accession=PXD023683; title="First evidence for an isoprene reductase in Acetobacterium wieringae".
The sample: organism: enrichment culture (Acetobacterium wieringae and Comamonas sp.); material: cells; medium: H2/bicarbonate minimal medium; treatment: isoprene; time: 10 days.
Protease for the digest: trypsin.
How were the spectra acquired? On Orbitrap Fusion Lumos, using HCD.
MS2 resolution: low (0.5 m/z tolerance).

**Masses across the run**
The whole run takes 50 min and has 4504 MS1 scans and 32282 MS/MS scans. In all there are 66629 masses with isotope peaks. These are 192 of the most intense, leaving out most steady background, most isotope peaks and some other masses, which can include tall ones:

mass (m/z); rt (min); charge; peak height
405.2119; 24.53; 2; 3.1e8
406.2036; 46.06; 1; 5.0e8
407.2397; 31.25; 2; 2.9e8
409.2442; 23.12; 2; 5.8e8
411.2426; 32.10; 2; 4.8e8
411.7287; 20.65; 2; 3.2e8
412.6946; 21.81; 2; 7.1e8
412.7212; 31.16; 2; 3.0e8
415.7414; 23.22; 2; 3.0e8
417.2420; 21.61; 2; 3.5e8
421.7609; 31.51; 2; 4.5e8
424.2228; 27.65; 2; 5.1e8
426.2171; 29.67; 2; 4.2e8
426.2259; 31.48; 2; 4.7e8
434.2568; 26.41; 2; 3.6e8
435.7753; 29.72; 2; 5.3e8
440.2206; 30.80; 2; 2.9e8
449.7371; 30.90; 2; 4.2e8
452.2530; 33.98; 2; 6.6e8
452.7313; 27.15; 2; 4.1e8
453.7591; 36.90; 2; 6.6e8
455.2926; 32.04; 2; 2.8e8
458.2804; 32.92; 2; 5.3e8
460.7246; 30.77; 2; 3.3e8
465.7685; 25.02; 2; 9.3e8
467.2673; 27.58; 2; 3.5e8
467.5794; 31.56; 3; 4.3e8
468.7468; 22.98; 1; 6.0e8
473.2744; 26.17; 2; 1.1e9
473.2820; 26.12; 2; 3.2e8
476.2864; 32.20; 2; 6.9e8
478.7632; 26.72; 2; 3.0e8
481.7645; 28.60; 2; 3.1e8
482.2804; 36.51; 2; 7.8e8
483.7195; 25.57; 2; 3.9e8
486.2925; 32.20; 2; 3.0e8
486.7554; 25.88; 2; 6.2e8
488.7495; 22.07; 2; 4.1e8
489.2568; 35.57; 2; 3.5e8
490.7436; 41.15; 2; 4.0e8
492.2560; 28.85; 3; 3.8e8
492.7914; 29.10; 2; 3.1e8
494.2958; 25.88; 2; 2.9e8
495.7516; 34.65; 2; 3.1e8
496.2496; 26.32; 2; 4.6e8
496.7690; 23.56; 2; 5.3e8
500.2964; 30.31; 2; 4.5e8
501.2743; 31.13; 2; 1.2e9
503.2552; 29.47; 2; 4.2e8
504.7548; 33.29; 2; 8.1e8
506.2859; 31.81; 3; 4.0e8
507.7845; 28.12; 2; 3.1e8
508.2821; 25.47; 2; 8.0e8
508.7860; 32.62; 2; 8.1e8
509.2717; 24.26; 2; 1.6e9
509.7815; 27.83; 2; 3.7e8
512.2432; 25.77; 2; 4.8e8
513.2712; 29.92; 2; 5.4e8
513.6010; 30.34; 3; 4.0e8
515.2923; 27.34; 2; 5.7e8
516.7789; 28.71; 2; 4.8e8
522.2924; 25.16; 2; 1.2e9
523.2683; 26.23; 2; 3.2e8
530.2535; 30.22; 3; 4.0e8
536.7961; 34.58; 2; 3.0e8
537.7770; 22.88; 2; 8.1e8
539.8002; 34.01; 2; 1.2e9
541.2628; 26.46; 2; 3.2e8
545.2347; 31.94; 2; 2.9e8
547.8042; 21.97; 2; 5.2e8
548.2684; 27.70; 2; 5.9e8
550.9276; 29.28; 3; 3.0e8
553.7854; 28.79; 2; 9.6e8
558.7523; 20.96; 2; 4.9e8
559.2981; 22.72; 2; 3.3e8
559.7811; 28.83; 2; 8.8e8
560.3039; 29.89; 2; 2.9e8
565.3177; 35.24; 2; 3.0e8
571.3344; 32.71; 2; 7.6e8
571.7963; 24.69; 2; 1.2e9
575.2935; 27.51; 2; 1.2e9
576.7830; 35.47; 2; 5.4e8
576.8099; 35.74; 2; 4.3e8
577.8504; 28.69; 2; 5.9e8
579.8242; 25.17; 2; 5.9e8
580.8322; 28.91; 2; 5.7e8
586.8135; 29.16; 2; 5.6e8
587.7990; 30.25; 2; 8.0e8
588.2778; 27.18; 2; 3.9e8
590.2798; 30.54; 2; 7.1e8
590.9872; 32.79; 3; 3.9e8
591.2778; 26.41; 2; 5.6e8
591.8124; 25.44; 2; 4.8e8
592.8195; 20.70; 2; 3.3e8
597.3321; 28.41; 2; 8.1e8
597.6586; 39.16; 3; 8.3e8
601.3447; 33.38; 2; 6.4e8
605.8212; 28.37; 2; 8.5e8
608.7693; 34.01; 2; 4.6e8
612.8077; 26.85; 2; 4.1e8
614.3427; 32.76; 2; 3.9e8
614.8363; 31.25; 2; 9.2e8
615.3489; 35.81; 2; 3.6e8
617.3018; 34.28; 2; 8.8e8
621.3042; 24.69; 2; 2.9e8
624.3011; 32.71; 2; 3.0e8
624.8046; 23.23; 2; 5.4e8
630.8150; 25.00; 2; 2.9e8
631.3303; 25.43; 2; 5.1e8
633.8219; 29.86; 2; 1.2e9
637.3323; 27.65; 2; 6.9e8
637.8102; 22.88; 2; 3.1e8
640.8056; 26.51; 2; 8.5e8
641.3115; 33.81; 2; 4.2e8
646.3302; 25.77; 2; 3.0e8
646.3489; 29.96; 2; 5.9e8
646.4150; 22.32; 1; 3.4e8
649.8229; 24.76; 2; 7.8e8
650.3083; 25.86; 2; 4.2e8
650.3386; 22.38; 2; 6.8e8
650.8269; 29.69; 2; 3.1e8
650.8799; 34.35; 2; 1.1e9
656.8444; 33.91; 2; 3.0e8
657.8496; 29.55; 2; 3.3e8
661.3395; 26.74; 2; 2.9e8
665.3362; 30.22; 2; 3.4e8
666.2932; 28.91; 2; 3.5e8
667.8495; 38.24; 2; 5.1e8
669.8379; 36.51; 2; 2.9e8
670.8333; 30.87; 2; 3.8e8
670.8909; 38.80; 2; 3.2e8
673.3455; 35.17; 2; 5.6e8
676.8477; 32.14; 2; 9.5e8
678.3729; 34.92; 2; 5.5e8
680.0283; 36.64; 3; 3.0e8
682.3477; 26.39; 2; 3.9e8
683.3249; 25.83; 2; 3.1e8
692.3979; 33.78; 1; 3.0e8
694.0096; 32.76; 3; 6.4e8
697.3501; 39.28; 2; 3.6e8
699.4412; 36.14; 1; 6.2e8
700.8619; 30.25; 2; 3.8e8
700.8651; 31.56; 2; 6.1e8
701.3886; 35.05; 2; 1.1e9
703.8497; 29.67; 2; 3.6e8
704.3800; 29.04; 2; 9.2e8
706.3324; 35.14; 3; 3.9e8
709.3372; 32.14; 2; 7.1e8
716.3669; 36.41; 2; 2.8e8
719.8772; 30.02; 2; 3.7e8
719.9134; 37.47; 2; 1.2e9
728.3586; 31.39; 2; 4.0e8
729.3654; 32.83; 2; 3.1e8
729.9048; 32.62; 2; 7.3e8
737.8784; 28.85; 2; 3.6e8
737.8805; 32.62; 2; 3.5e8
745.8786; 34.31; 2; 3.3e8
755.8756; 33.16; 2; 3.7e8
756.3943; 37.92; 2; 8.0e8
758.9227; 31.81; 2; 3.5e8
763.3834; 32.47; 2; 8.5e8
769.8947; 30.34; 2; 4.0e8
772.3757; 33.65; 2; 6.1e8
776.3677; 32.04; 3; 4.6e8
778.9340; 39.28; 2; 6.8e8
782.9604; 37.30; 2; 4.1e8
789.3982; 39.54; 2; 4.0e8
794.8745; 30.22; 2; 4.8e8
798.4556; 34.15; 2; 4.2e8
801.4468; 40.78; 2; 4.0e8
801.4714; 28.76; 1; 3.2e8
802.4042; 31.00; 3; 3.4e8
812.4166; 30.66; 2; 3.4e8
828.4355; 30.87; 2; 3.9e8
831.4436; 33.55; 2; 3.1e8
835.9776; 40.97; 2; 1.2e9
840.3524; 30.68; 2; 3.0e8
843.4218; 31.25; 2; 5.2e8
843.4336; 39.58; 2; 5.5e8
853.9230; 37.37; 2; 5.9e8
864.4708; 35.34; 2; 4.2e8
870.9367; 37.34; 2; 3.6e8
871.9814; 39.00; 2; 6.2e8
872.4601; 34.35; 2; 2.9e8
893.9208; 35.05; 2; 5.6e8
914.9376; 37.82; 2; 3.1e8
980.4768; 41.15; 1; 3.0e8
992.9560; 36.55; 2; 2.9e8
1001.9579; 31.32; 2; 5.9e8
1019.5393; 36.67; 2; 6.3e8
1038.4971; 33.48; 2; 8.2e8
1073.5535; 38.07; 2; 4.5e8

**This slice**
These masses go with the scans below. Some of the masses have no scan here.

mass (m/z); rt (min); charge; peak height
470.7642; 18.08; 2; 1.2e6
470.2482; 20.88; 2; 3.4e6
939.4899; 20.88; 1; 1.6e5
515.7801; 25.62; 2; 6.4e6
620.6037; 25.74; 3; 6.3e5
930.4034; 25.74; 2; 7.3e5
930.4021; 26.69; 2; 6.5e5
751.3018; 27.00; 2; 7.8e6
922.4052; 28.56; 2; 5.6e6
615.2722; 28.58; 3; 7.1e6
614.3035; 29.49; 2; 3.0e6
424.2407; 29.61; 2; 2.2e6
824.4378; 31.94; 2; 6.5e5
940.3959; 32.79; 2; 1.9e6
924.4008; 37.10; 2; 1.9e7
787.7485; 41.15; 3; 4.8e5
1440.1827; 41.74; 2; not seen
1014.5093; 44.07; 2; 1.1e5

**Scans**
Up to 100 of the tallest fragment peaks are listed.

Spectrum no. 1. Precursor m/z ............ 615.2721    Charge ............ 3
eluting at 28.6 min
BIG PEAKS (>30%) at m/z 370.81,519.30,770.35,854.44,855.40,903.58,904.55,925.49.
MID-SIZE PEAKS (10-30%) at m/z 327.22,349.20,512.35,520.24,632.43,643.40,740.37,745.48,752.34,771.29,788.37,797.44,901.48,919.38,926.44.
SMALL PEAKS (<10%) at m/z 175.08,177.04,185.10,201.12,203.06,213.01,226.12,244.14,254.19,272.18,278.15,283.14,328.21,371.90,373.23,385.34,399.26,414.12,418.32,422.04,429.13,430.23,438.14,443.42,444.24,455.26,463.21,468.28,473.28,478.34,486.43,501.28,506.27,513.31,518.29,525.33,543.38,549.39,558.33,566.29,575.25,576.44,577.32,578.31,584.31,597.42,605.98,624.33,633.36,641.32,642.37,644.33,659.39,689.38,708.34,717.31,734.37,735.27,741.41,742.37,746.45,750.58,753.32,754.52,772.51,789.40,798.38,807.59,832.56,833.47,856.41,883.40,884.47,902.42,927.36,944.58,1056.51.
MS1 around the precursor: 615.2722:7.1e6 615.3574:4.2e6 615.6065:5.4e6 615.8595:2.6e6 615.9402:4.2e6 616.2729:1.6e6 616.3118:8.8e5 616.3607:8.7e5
Hits:
1. ETNKEGEMAGGPMYAMK (confident)
Peaks accounted for:
278.15 y2
327.22 b3-H2O
349.20 y3
370.81 y6++
473.28 b4
512.35 y4
513.31 y4 M+1
584.31 b5-H2O or y11-H2O++
641.32 b6-H2O
643.40 y5
644.33 y5 M+1
659.39 b6
740.37 y6
770.35 b7-H2O
771.29 b7-H2O M+1
788.37 b7
789.40 b7 M+1
797.44 y7
798.38 y7 M+1
854.44 y8
855.40 y8 M+1
919.38 b8
925.49 y9
926.44 y9 M+1
1056.51 y10

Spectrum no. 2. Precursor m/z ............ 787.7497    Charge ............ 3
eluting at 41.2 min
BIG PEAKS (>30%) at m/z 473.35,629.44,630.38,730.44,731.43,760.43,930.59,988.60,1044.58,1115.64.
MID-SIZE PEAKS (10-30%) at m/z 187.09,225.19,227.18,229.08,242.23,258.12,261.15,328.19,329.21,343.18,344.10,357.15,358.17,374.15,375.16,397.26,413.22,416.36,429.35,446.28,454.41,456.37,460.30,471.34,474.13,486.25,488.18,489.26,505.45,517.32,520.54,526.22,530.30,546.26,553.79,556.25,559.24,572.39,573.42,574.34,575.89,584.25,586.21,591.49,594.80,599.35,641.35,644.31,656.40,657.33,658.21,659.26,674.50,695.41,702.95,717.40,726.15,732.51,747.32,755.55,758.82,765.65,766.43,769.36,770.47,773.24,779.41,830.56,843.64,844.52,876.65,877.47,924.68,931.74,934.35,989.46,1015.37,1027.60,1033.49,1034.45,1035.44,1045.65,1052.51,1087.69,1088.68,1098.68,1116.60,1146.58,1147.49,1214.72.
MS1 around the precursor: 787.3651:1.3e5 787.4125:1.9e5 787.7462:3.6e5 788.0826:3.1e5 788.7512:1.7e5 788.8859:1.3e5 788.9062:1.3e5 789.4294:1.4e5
Hits:
1. LQDMGVEPYLVANSLTGVVAQR as its M+1 isotope (confident)
Peaks accounted for:
225.19 b2-NH3
242.23 b2
329.21 a3
357.15 b3
374.15 y3
473.35 y4
488.18 b4
517.32 a5 or b9++
572.39 y5
629.44 y6
644.31 b6
730.44 y7
731.43 y7 M+1
843.64 y8
844.52 y8 M+1
930.59 y9
931.74 y9 M+1
1027.60 y10-NH3
1033.49 b9
1034.45 b9 M+1
1044.58 y10
1045.65 y10 M+1
1115.64 y11
1116.60 y11 M+1
1146.58 b10
1147.49 b10 M+1
1214.72 y12

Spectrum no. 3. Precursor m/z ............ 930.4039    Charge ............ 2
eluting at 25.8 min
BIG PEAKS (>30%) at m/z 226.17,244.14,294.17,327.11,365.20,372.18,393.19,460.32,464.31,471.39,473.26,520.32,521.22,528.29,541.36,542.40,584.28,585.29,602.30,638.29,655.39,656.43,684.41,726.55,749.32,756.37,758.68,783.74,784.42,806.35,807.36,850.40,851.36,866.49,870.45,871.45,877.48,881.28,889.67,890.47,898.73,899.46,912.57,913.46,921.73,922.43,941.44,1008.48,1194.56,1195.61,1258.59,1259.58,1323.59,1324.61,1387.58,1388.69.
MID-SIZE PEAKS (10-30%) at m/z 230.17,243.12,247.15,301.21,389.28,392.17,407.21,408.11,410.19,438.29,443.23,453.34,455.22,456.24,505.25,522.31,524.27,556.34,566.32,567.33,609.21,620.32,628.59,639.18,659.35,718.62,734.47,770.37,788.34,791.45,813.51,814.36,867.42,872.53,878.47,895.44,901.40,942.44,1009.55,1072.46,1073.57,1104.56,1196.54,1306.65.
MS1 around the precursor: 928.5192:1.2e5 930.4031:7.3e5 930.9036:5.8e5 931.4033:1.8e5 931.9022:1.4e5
Relative to scan 1, this peptide measures about 16.00 Da heavier. Recurring here: that scan's b4 and b7. Moved by the same mass: scan 1's y2 to 294.17, y3 to 365.20, y4 to 528.29, y6 to 756.37, y7 to 813.51.
Hits:
1. ETNKEGEMAGGPMYAM[Oxidation]K (confident)
Peaks accounted for:
294.17 y2
327.11 b3-H2O
365.20 y3
455.22 b4-H2O
471.39 y9++
473.26 b4
524.27 b10++
528.29 y4
584.28 b5-H2O
585.29 b5-H2O M+1
602.30 b5
659.35 y5 or b6
756.37 y6
770.37 b7-H2O
788.34 b7
813.51 y7
870.45 y8
901.40 b8-H2O
921.73 parent-H2O++
941.44 y9
942.44 y9 M+1
1072.46 y10
1104.56 b11
1258.59 y12
1259.58 y12 M+1
1387.58 y13
1388.69 y13 M+1

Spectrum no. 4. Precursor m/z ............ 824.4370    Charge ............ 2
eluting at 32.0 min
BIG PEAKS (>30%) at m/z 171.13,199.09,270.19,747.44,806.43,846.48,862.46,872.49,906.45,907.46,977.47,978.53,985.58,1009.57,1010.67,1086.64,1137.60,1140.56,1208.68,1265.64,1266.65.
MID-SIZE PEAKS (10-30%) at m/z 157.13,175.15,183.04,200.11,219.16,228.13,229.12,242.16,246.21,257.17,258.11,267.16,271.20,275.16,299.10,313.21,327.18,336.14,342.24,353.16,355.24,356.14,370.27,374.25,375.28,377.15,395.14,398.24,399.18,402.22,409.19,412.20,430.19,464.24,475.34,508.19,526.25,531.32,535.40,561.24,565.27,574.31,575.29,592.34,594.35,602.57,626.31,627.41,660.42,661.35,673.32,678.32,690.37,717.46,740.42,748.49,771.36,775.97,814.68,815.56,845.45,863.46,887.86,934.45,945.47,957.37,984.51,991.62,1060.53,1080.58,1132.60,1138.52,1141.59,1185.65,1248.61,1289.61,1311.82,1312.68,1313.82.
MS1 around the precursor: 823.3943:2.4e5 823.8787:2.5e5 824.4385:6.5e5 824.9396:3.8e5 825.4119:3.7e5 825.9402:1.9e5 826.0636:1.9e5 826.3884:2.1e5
Hits:
1. VVAIGAGAFN[Deamidated]GNTTVQK (confident)
Peaks accounted for:
171.13 a2
199.09 b2
242.16 a3
257.17 y2-H2O
270.19 b3
275.16 y2
355.24 a4
374.25 y3
475.34 y4
690.37 y6
747.44 y7
748.49 y7 M+1
815.56 parent-H2O++
845.45 y8-NH3
862.46 y8
863.46 y8 M+1
1009.57 y9
1010.67 y9 M+1
1080.58 y10
1137.60 y11
1138.52 y11 M+1
1208.68 y12
1248.61 y13-NH3
1265.64 y13
1266.65 y13 M+1

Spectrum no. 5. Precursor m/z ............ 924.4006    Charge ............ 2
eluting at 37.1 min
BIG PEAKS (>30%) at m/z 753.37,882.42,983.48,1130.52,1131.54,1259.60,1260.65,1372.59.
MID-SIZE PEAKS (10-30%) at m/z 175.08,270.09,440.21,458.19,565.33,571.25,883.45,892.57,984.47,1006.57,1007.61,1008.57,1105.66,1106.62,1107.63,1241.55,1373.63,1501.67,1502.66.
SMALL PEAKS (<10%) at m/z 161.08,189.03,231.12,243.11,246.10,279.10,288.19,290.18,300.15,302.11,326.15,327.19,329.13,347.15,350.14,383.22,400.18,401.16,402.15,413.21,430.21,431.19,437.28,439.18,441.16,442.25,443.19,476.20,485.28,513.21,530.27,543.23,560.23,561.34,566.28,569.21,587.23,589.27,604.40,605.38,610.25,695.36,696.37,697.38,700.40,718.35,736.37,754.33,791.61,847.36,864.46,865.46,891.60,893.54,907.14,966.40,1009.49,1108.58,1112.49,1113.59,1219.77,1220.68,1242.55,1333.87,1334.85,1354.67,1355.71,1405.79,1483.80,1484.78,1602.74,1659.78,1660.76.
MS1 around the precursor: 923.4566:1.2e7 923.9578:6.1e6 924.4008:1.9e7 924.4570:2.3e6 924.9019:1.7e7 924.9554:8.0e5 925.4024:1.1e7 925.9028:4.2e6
Hits:
1. GMGTELEFTEGMQFDR (confident)
Peaks accounted for:
161.08 a2
175.08 y1
189.03 b2
246.10 b3
290.18 y2
329.13 b4-H2O
347.15 b4
437.28 y3
458.19 b5-H2O
476.20 b5
561.34 a6
565.33 y4
566.28 y4 M+1
571.25 b6-H2O
589.27 b6
696.37 y5
697.38 y5 M+1
700.40 b7-H2O
718.35 b7
736.37 y6-NH3
753.37 y6
754.33 y6 M+1
847.36 b8-H2O
864.46 y7-H2O
882.42 y7
883.45 y7 M+1
983.48 y8
984.47 y8 M+1
1112.49 y9-H2O
1113.59 y9-NH3
1130.52 y9
1131.54 y9 M+1
1241.55 y10-H2O
1259.60 y10
1260.65 y10 M+1
1354.67 y11-H2O
1355.71 y11-NH3
1372.59 y11
1373.63 y11 M+1
1501.67 y12
1502.66 y12 M+1
1602.74 y13
1659.78 y14
1660.76 y14 M+1

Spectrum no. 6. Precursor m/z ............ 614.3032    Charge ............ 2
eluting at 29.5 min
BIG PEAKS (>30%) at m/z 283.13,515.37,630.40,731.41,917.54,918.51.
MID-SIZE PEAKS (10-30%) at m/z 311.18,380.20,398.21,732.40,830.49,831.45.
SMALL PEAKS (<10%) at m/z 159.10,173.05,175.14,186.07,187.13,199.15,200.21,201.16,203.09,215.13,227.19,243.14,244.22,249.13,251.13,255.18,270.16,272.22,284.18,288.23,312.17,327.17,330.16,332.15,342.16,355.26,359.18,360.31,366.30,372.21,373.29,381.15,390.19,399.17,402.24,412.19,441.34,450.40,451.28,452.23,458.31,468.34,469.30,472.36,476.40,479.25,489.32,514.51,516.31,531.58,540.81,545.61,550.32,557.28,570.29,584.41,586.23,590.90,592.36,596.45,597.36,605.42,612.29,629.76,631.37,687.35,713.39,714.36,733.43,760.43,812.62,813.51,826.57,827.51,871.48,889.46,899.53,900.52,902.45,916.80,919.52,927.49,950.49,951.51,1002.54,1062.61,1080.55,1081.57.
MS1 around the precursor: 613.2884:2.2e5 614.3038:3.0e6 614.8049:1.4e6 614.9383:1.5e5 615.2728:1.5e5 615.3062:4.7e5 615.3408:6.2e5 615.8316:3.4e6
Hits:
1. FYSVTN[Deamidated]GVSPR (confident)
Peaks accounted for:
175.14 y1
255.18 y2-NH3
272.22 y2
283.13 a2
311.18 b2
359.18 y3
380.20 b3-H2O
381.15 b3-H2O M+1
398.21 b3
399.17 b3 M+1
441.34 y4-NH3
458.31 y4
469.30 a4
479.25 b4-H2O
515.37 y5
516.31 y5 M+1
570.29 a5
612.29 y6-H2O
630.40 y6
631.37 y6 M+1
731.41 y7
732.40 y7 M+1
830.49 y8
831.45 y8 M+1
899.53 y9-H2O
917.54 y9
918.51 y9 M+1
1080.55 y10
1081.57 y10 M+1

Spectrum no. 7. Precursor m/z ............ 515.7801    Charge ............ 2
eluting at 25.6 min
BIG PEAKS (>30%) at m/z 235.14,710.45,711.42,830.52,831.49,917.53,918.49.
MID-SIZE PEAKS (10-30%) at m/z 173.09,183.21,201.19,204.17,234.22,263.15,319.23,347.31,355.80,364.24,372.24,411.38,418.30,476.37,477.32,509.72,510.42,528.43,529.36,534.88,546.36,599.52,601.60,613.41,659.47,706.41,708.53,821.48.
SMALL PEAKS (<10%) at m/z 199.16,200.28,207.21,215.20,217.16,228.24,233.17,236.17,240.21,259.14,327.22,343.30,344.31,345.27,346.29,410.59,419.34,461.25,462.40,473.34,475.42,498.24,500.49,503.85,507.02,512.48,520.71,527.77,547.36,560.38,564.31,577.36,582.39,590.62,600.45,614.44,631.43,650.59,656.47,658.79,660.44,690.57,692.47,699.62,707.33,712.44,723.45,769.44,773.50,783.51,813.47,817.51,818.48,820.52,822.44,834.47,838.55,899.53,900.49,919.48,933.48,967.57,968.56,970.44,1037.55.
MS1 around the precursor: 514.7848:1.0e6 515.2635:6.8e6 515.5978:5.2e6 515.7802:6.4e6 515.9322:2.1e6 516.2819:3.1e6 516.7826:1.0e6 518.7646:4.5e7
Hits:
1. ISGNIQVDGK (confident)
Peaks accounted for:
173.09 a2
183.21 b2-H2O
201.19 b2
204.17 y2
240.21 b3-H2O
319.23 y3
372.24 b4
418.30 y4
419.34 y4 M+1
529.36 y5-NH3
546.36 y5
547.36 y5 M+1
613.41 b6
614.44 b6 M+1
659.47 y6
660.44 y6 M+1
773.50 y7
813.47 y8-NH3
830.52 y8
831.49 y8 M+1
899.53 y9-H2O
900.49 y9-NH3
917.53 y9
918.49 y9 M+1

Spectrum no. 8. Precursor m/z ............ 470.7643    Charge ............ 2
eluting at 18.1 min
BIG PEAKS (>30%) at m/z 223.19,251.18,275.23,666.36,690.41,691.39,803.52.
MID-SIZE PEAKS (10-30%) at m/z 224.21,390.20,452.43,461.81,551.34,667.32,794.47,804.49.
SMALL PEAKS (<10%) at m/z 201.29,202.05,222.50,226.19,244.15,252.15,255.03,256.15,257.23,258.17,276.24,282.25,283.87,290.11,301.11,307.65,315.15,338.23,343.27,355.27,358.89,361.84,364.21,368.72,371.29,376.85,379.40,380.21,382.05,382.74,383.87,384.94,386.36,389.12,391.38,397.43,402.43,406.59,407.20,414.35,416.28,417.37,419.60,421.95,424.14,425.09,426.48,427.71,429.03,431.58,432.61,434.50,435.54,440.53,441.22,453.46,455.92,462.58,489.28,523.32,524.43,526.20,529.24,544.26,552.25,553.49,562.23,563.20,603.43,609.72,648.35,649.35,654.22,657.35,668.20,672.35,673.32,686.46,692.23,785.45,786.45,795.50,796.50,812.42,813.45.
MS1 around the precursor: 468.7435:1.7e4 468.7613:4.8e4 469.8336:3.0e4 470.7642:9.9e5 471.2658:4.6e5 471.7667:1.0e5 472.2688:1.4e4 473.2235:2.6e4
Hits:
1. HISNVDKK (confident)
Peaks accounted for:
223.19 a2
251.18 b2
257.23 y2-H2O
275.23 y2
338.23 b3
390.20 y3
391.38 y3 M+1
461.81 parent-H2O++
551.34 b5
552.25 b5 M+1
603.43 y5
648.35 b6-H2O
649.35 b6-NH3
666.36 b6
667.32 b6 M+1
690.41 y6
691.39 y6 M+1
785.45 y7-H2O
794.47 b7
795.50 b7 M+1
803.52 y7
804.49 y7 M+1

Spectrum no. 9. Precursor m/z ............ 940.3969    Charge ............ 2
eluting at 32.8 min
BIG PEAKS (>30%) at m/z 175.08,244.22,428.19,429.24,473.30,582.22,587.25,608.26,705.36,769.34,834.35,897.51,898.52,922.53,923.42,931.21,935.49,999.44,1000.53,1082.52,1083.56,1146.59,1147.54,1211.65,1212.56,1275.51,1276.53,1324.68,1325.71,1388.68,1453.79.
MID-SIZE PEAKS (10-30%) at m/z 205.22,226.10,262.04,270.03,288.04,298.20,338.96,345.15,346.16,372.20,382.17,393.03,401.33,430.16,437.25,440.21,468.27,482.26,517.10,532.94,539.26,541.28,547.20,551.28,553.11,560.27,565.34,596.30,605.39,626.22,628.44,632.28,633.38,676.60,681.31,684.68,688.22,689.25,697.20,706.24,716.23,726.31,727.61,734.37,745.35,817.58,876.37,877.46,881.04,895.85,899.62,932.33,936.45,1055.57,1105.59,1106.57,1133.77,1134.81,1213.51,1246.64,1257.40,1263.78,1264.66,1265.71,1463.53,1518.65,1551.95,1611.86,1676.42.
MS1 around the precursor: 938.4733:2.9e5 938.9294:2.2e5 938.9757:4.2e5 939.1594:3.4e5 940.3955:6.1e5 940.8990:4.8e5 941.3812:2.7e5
Compared with scan 5, this peptide measures about 31.99 Da heavier. The peaks in common include that scan's y1, y3 and y4.
Hits:
1. GM[Oxidation]GTELEFTEGM[Oxidation]QFDR (confident)
Peaks accounted for:
175.08 y1
205.22 b2
262.04 b3
345.15 b4-H2O
437.25 y3
565.34 y4
587.25 b6-H2O
605.39 b6
716.23 b7-H2O
734.37 b7
769.34 y6
931.21 parent-H2O++
999.44 y8
1000.53 y8 M+1
1146.59 y9
1147.54 y9 M+1
1275.51 y10
1276.53 y10 M+1
1388.68 y11

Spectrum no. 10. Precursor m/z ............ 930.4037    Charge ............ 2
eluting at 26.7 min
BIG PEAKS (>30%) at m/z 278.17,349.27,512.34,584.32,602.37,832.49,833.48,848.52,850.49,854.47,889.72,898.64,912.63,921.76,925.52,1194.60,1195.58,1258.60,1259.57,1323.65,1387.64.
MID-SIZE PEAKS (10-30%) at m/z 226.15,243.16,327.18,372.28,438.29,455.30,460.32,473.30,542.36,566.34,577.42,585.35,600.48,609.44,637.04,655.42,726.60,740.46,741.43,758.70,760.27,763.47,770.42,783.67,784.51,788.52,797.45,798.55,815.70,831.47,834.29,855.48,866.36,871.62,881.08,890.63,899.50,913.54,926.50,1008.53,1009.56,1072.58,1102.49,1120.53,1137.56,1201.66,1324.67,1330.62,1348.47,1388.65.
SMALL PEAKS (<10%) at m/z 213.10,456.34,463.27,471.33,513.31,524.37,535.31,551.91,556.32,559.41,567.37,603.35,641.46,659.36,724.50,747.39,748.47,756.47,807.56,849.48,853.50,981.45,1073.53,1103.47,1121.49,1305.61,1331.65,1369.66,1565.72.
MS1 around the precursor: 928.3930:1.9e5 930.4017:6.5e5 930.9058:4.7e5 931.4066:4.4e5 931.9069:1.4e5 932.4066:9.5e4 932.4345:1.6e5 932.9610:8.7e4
The same precursor as scan 3. A modification may sit on another residue here, which would move the fragments between the two sites. Shared peaks include scan 3's b4, b5, b7, y10, y12 and y13.
Hits:
1. ETNKEGEM[Oxidation]AGGPMYAMK (confident)
Peaks accounted for:
213.10 b2-H2O
278.17 y2
327.18 b3-H2O
349.27 y3
455.30 b4-H2O
463.27 y9++
473.30 b4
512.34 y4
513.31 y4 M+1
551.91 b11-H2O++
584.32 b5-H2O
602.37 b5
603.35 b5 M+1
609.44 b12++
641.46 b6-H2O
659.36 b6
740.46 y6
741.43 y6 M+1
758.70 y14++
770.42 b7-H2O
788.52 b7
797.45 y7
798.55 y7 M+1
815.70 y15++
854.47 y8
855.48 y8 M+1
921.76 parent-H2O++
925.52 y9
926.50 y9 M+1
1072.58 y10
1073.53 y10 M+1
1102.49 b11-H2O
1120.53 b11
1121.49 b11 M+1
1201.66 y11
1258.60 y12
1259.57 y12 M+1
1330.62 b13-H2O
1369.66 y13-H2O
1387.64 y13
1388.65 y13 M+1
1565.72 b15-NH3

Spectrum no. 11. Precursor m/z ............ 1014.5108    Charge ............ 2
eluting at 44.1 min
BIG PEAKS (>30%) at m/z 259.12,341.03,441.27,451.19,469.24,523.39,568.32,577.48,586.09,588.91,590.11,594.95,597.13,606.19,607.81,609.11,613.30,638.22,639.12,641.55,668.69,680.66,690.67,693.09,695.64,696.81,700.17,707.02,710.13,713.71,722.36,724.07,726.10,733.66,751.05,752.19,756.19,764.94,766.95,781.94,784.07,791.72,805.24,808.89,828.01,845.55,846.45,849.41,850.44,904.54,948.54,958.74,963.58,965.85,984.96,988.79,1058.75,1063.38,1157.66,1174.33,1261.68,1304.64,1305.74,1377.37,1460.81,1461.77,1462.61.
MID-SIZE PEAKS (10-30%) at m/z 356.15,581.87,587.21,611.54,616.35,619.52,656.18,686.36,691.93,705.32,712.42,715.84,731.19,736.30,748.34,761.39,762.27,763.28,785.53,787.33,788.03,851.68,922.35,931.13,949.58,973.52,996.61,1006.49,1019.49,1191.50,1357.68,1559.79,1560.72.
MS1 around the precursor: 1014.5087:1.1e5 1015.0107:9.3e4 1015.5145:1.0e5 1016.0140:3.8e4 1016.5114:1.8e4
Hits:
1. SPNGLVGVIQDVTDDIEEK (confident)
Peaks accounted for:
356.15 b4
451.19 b5-H2O
469.24 b5
568.32 b6
616.35 y5-NH3
731.19 y13++ or y6-NH3
748.34 y6
849.41 y7
922.35 y17++
948.54 y8
949.58 y8 M+1
1063.38 y9
1191.50 y10
1304.64 y11
1460.81 y13
1461.77 y13 M+1
1559.79 y14
1560.72 y14 M+1

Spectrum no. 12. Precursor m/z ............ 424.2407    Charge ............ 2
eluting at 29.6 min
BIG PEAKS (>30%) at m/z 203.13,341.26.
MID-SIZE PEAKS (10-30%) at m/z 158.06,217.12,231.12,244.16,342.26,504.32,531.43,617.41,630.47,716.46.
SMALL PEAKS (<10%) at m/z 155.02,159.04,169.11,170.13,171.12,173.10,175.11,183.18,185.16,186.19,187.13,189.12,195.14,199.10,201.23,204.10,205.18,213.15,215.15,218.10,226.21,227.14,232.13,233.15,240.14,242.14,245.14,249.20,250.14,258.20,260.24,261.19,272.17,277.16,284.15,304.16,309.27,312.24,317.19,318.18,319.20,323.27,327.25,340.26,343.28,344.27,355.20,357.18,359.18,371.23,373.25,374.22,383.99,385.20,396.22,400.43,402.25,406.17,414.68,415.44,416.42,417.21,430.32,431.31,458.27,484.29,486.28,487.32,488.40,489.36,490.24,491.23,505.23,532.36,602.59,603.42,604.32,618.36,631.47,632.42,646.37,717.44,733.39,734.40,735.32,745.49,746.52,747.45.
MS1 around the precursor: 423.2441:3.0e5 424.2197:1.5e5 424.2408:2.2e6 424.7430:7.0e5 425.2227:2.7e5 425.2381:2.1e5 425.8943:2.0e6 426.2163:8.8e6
Hits:
1. MVIYPPK (confident)
Peaks accounted for:
203.13 a2
213.15 b2-H2O
226.21 y2-H2O
231.12 b2
244.16 y2
323.27 y3-H2O
341.26 y3
344.27 b3
489.36 b4-H2O
504.32 y4
505.23 y4 M+1
617.41 y5
618.36 y5 M+1
716.46 y6
717.44 y6 M+1

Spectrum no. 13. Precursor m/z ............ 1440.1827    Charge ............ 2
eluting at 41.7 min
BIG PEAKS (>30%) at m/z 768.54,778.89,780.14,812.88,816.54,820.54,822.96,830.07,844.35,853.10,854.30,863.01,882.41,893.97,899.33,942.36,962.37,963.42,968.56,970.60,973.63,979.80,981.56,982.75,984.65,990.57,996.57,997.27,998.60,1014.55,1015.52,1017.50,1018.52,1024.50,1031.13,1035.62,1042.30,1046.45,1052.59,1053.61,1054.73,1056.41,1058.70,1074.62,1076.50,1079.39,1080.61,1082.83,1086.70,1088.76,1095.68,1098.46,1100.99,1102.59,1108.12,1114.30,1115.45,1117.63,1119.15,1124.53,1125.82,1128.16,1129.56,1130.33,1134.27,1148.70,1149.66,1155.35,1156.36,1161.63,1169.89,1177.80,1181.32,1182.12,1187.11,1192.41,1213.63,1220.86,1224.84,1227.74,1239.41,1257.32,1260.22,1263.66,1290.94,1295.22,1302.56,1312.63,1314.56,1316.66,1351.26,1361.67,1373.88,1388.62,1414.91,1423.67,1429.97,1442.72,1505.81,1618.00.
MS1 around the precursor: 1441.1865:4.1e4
Hits: no peptide assigned

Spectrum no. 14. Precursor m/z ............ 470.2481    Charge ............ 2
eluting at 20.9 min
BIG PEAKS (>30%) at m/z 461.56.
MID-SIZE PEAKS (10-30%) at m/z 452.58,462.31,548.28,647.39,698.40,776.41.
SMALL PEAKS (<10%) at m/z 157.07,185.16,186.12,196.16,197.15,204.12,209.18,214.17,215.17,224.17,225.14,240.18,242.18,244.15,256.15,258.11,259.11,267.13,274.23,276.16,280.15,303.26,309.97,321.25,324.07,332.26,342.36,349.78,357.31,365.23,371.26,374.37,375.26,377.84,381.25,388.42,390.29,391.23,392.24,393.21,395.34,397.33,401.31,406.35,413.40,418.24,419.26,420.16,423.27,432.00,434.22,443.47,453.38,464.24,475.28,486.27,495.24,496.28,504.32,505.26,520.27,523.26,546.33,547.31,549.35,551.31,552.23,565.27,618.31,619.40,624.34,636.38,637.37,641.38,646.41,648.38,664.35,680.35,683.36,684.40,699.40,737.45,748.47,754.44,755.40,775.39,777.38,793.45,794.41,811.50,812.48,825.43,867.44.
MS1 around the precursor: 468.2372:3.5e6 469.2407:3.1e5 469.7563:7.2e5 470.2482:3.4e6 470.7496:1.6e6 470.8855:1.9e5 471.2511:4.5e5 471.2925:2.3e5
Hits:
1. QLGHEVEK (probable)
Peaks accounted for:
214.17 a2
224.17 b2-H2O
225.14 b2-NH3
242.18 b2
276.16 y2
375.26 y3
418.24 b4-H2O
419.26 b4-NH3
420.16 b4-NH3 M+1
461.56 parent-H2O++
504.32 y4
505.26 y4 M+1
547.31 b5-H2O
548.28 b5-NH3
549.35 b5-NH3 M+1
624.34 y5-NH3
641.38 y5
646.41 b6-H2O
647.39 b6-NH3
648.38 b6-NH3 M+1
698.40 y6
699.40 y6 M+1
775.39 b7-H2O
776.41 b7-NH3
777.38 b7-NH3 M+1
811.50 y7
812.48 y7 M+1

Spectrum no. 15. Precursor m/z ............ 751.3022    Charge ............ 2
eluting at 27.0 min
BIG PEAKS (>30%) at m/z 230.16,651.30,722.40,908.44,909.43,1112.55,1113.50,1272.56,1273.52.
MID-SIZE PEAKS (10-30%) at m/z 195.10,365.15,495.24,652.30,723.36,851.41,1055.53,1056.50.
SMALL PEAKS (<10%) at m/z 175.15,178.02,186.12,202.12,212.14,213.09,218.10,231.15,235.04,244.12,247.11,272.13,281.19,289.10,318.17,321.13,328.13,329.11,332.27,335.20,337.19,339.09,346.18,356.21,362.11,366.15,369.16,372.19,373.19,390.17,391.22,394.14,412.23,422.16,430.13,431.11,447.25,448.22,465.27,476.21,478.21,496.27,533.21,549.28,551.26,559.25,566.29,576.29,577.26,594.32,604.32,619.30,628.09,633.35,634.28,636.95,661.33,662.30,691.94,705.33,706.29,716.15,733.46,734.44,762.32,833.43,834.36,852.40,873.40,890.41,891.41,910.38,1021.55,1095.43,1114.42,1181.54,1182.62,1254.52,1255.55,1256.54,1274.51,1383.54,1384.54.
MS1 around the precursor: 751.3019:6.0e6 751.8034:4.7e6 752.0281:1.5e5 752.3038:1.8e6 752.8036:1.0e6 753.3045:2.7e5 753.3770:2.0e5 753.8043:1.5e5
Hits:
1. TQC[Carbamidomethyl]GFGEAGVC[Carbamidomethyl]C[Carbamidomethyl]R (confident)
Peaks accounted for:
175.15 y1
202.12 a2
212.14 b2-H2O
230.16 b2
318.17 y2-NH3
335.20 y2
373.19 b3-NH3
390.17 b3
391.22 b3 M+1
430.13 b4-NH3
447.25 b4
478.21 y3-NH3
495.24 y3
496.27 y3 M+1
566.29 a5
594.32 y4 or b5
636.95 y11++
651.30 y5 or b6
691.94 y12-H2O++
722.40 y6
723.36 y6 M+1
851.41 y7 or b8
908.44 y8
909.43 y8 M+1
1055.53 y9
1056.50 y9 M+1
1095.43 y10-NH3
1112.55 y10
1113.50 y10 M+1
1254.52 y11-H2O
1255.55 y11-NH3
1256.54 y11-NH3 M+1
1272.56 y11
1273.52 y11 M+1
1383.54 y12-NH3
1384.54 y12-NH3 M+1

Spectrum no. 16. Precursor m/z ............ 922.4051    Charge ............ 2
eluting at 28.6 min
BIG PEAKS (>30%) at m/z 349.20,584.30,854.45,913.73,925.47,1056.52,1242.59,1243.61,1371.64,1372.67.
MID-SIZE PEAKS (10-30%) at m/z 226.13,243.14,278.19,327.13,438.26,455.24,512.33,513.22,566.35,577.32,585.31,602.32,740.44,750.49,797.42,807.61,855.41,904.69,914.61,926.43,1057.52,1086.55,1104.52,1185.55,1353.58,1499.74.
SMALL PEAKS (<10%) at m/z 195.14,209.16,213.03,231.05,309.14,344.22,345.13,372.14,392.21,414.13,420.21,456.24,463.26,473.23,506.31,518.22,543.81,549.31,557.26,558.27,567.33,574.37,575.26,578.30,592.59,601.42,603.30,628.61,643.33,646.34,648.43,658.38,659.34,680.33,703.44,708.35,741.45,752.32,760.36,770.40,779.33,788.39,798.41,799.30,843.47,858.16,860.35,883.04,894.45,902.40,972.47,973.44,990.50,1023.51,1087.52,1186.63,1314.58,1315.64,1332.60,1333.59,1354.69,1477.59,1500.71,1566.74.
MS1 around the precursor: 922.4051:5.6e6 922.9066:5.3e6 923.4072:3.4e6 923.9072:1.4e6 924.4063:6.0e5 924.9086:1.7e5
Same neutral mass as scan 1, in a different charge state and at about the same time. Recurring here: scan 1's y3, y4, y5, y6, y7, y8, y9 and y10.
Hits:
1. ETNKEGEMAGGPMYAMK (confident)
Peaks accounted for:
213.03 b2-H2O
231.05 b2
278.19 y2
327.13 b3-H2O
345.13 b3
349.20 y3
455.24 b4-H2O
463.26 y9++
473.23 b4
512.33 y4
513.22 y4 M+1
574.37 a5
584.30 b5-H2O
602.32 b5
603.30 b5 M+1
643.33 y5
659.34 b6
740.44 y6
741.45 y6 M+1
750.49 y14++
760.36 a7
770.40 b7-H2O
779.33 y7-H2O
788.39 b7
797.42 y7
798.41 y7 M+1
807.61 y15++
854.45 y8
855.41 y8 M+1
858.16 y16++
902.40 b8-NH3
913.73 parent-H2O++
925.47 y9
926.43 y9 M+1
972.47 b9-H2O
990.50 b9
1056.52 y10
1057.52 y10 M+1
1086.55 b11-H2O
1104.52 b11
1185.55 y11
1186.63 y11 M+1
1242.59 y12
1243.61 y12 M+1
1314.58 b13-H2O
1332.60 b13
1333.59 b13 M+1
1353.58 y13-H2O
1371.64 y13
1372.67 y13 M+1
1477.59 b14-H2O
1499.74 y14
1500.71 y14 M+1
1566.74 b15

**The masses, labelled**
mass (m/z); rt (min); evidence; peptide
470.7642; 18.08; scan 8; HISNVDKK
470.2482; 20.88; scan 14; QLGHEVEK
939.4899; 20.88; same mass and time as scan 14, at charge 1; QLGHEVEK
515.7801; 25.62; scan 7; ISGNIQVDGK
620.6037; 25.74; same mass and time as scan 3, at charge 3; ETNKEGEMAGGPMYAM[Oxidation]K
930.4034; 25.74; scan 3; ETNKEGEMAGGPMYAM[Oxidation]K
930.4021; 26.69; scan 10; ETNKEGEM[Oxidation]AGGPMYAMK
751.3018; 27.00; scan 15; TQC[Carbamidomethyl]GFGEAGVC[Carbamidomethyl]C[Carbamidomethyl]R
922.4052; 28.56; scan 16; ETNKEGEMAGGPMYAMK
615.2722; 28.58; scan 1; ETNKEGEMAGGPMYAMK
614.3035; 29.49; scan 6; FYSVTN[Deamidated]GVSPR
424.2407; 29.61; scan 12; MVIYPPK
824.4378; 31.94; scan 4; VVAIGAGAFN[Deamidated]GNTTVQK
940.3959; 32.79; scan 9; GM[Oxidation]GTELEFTEGM[Oxidation]QFDR
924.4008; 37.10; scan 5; GMGTELEFTEGMQFDR
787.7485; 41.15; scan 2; LQDMGVEPYLVANSLTGVVAQR as its M+1 isotope
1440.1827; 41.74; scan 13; unknown
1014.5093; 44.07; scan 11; SPNGLVGVIQDVTDDIEEK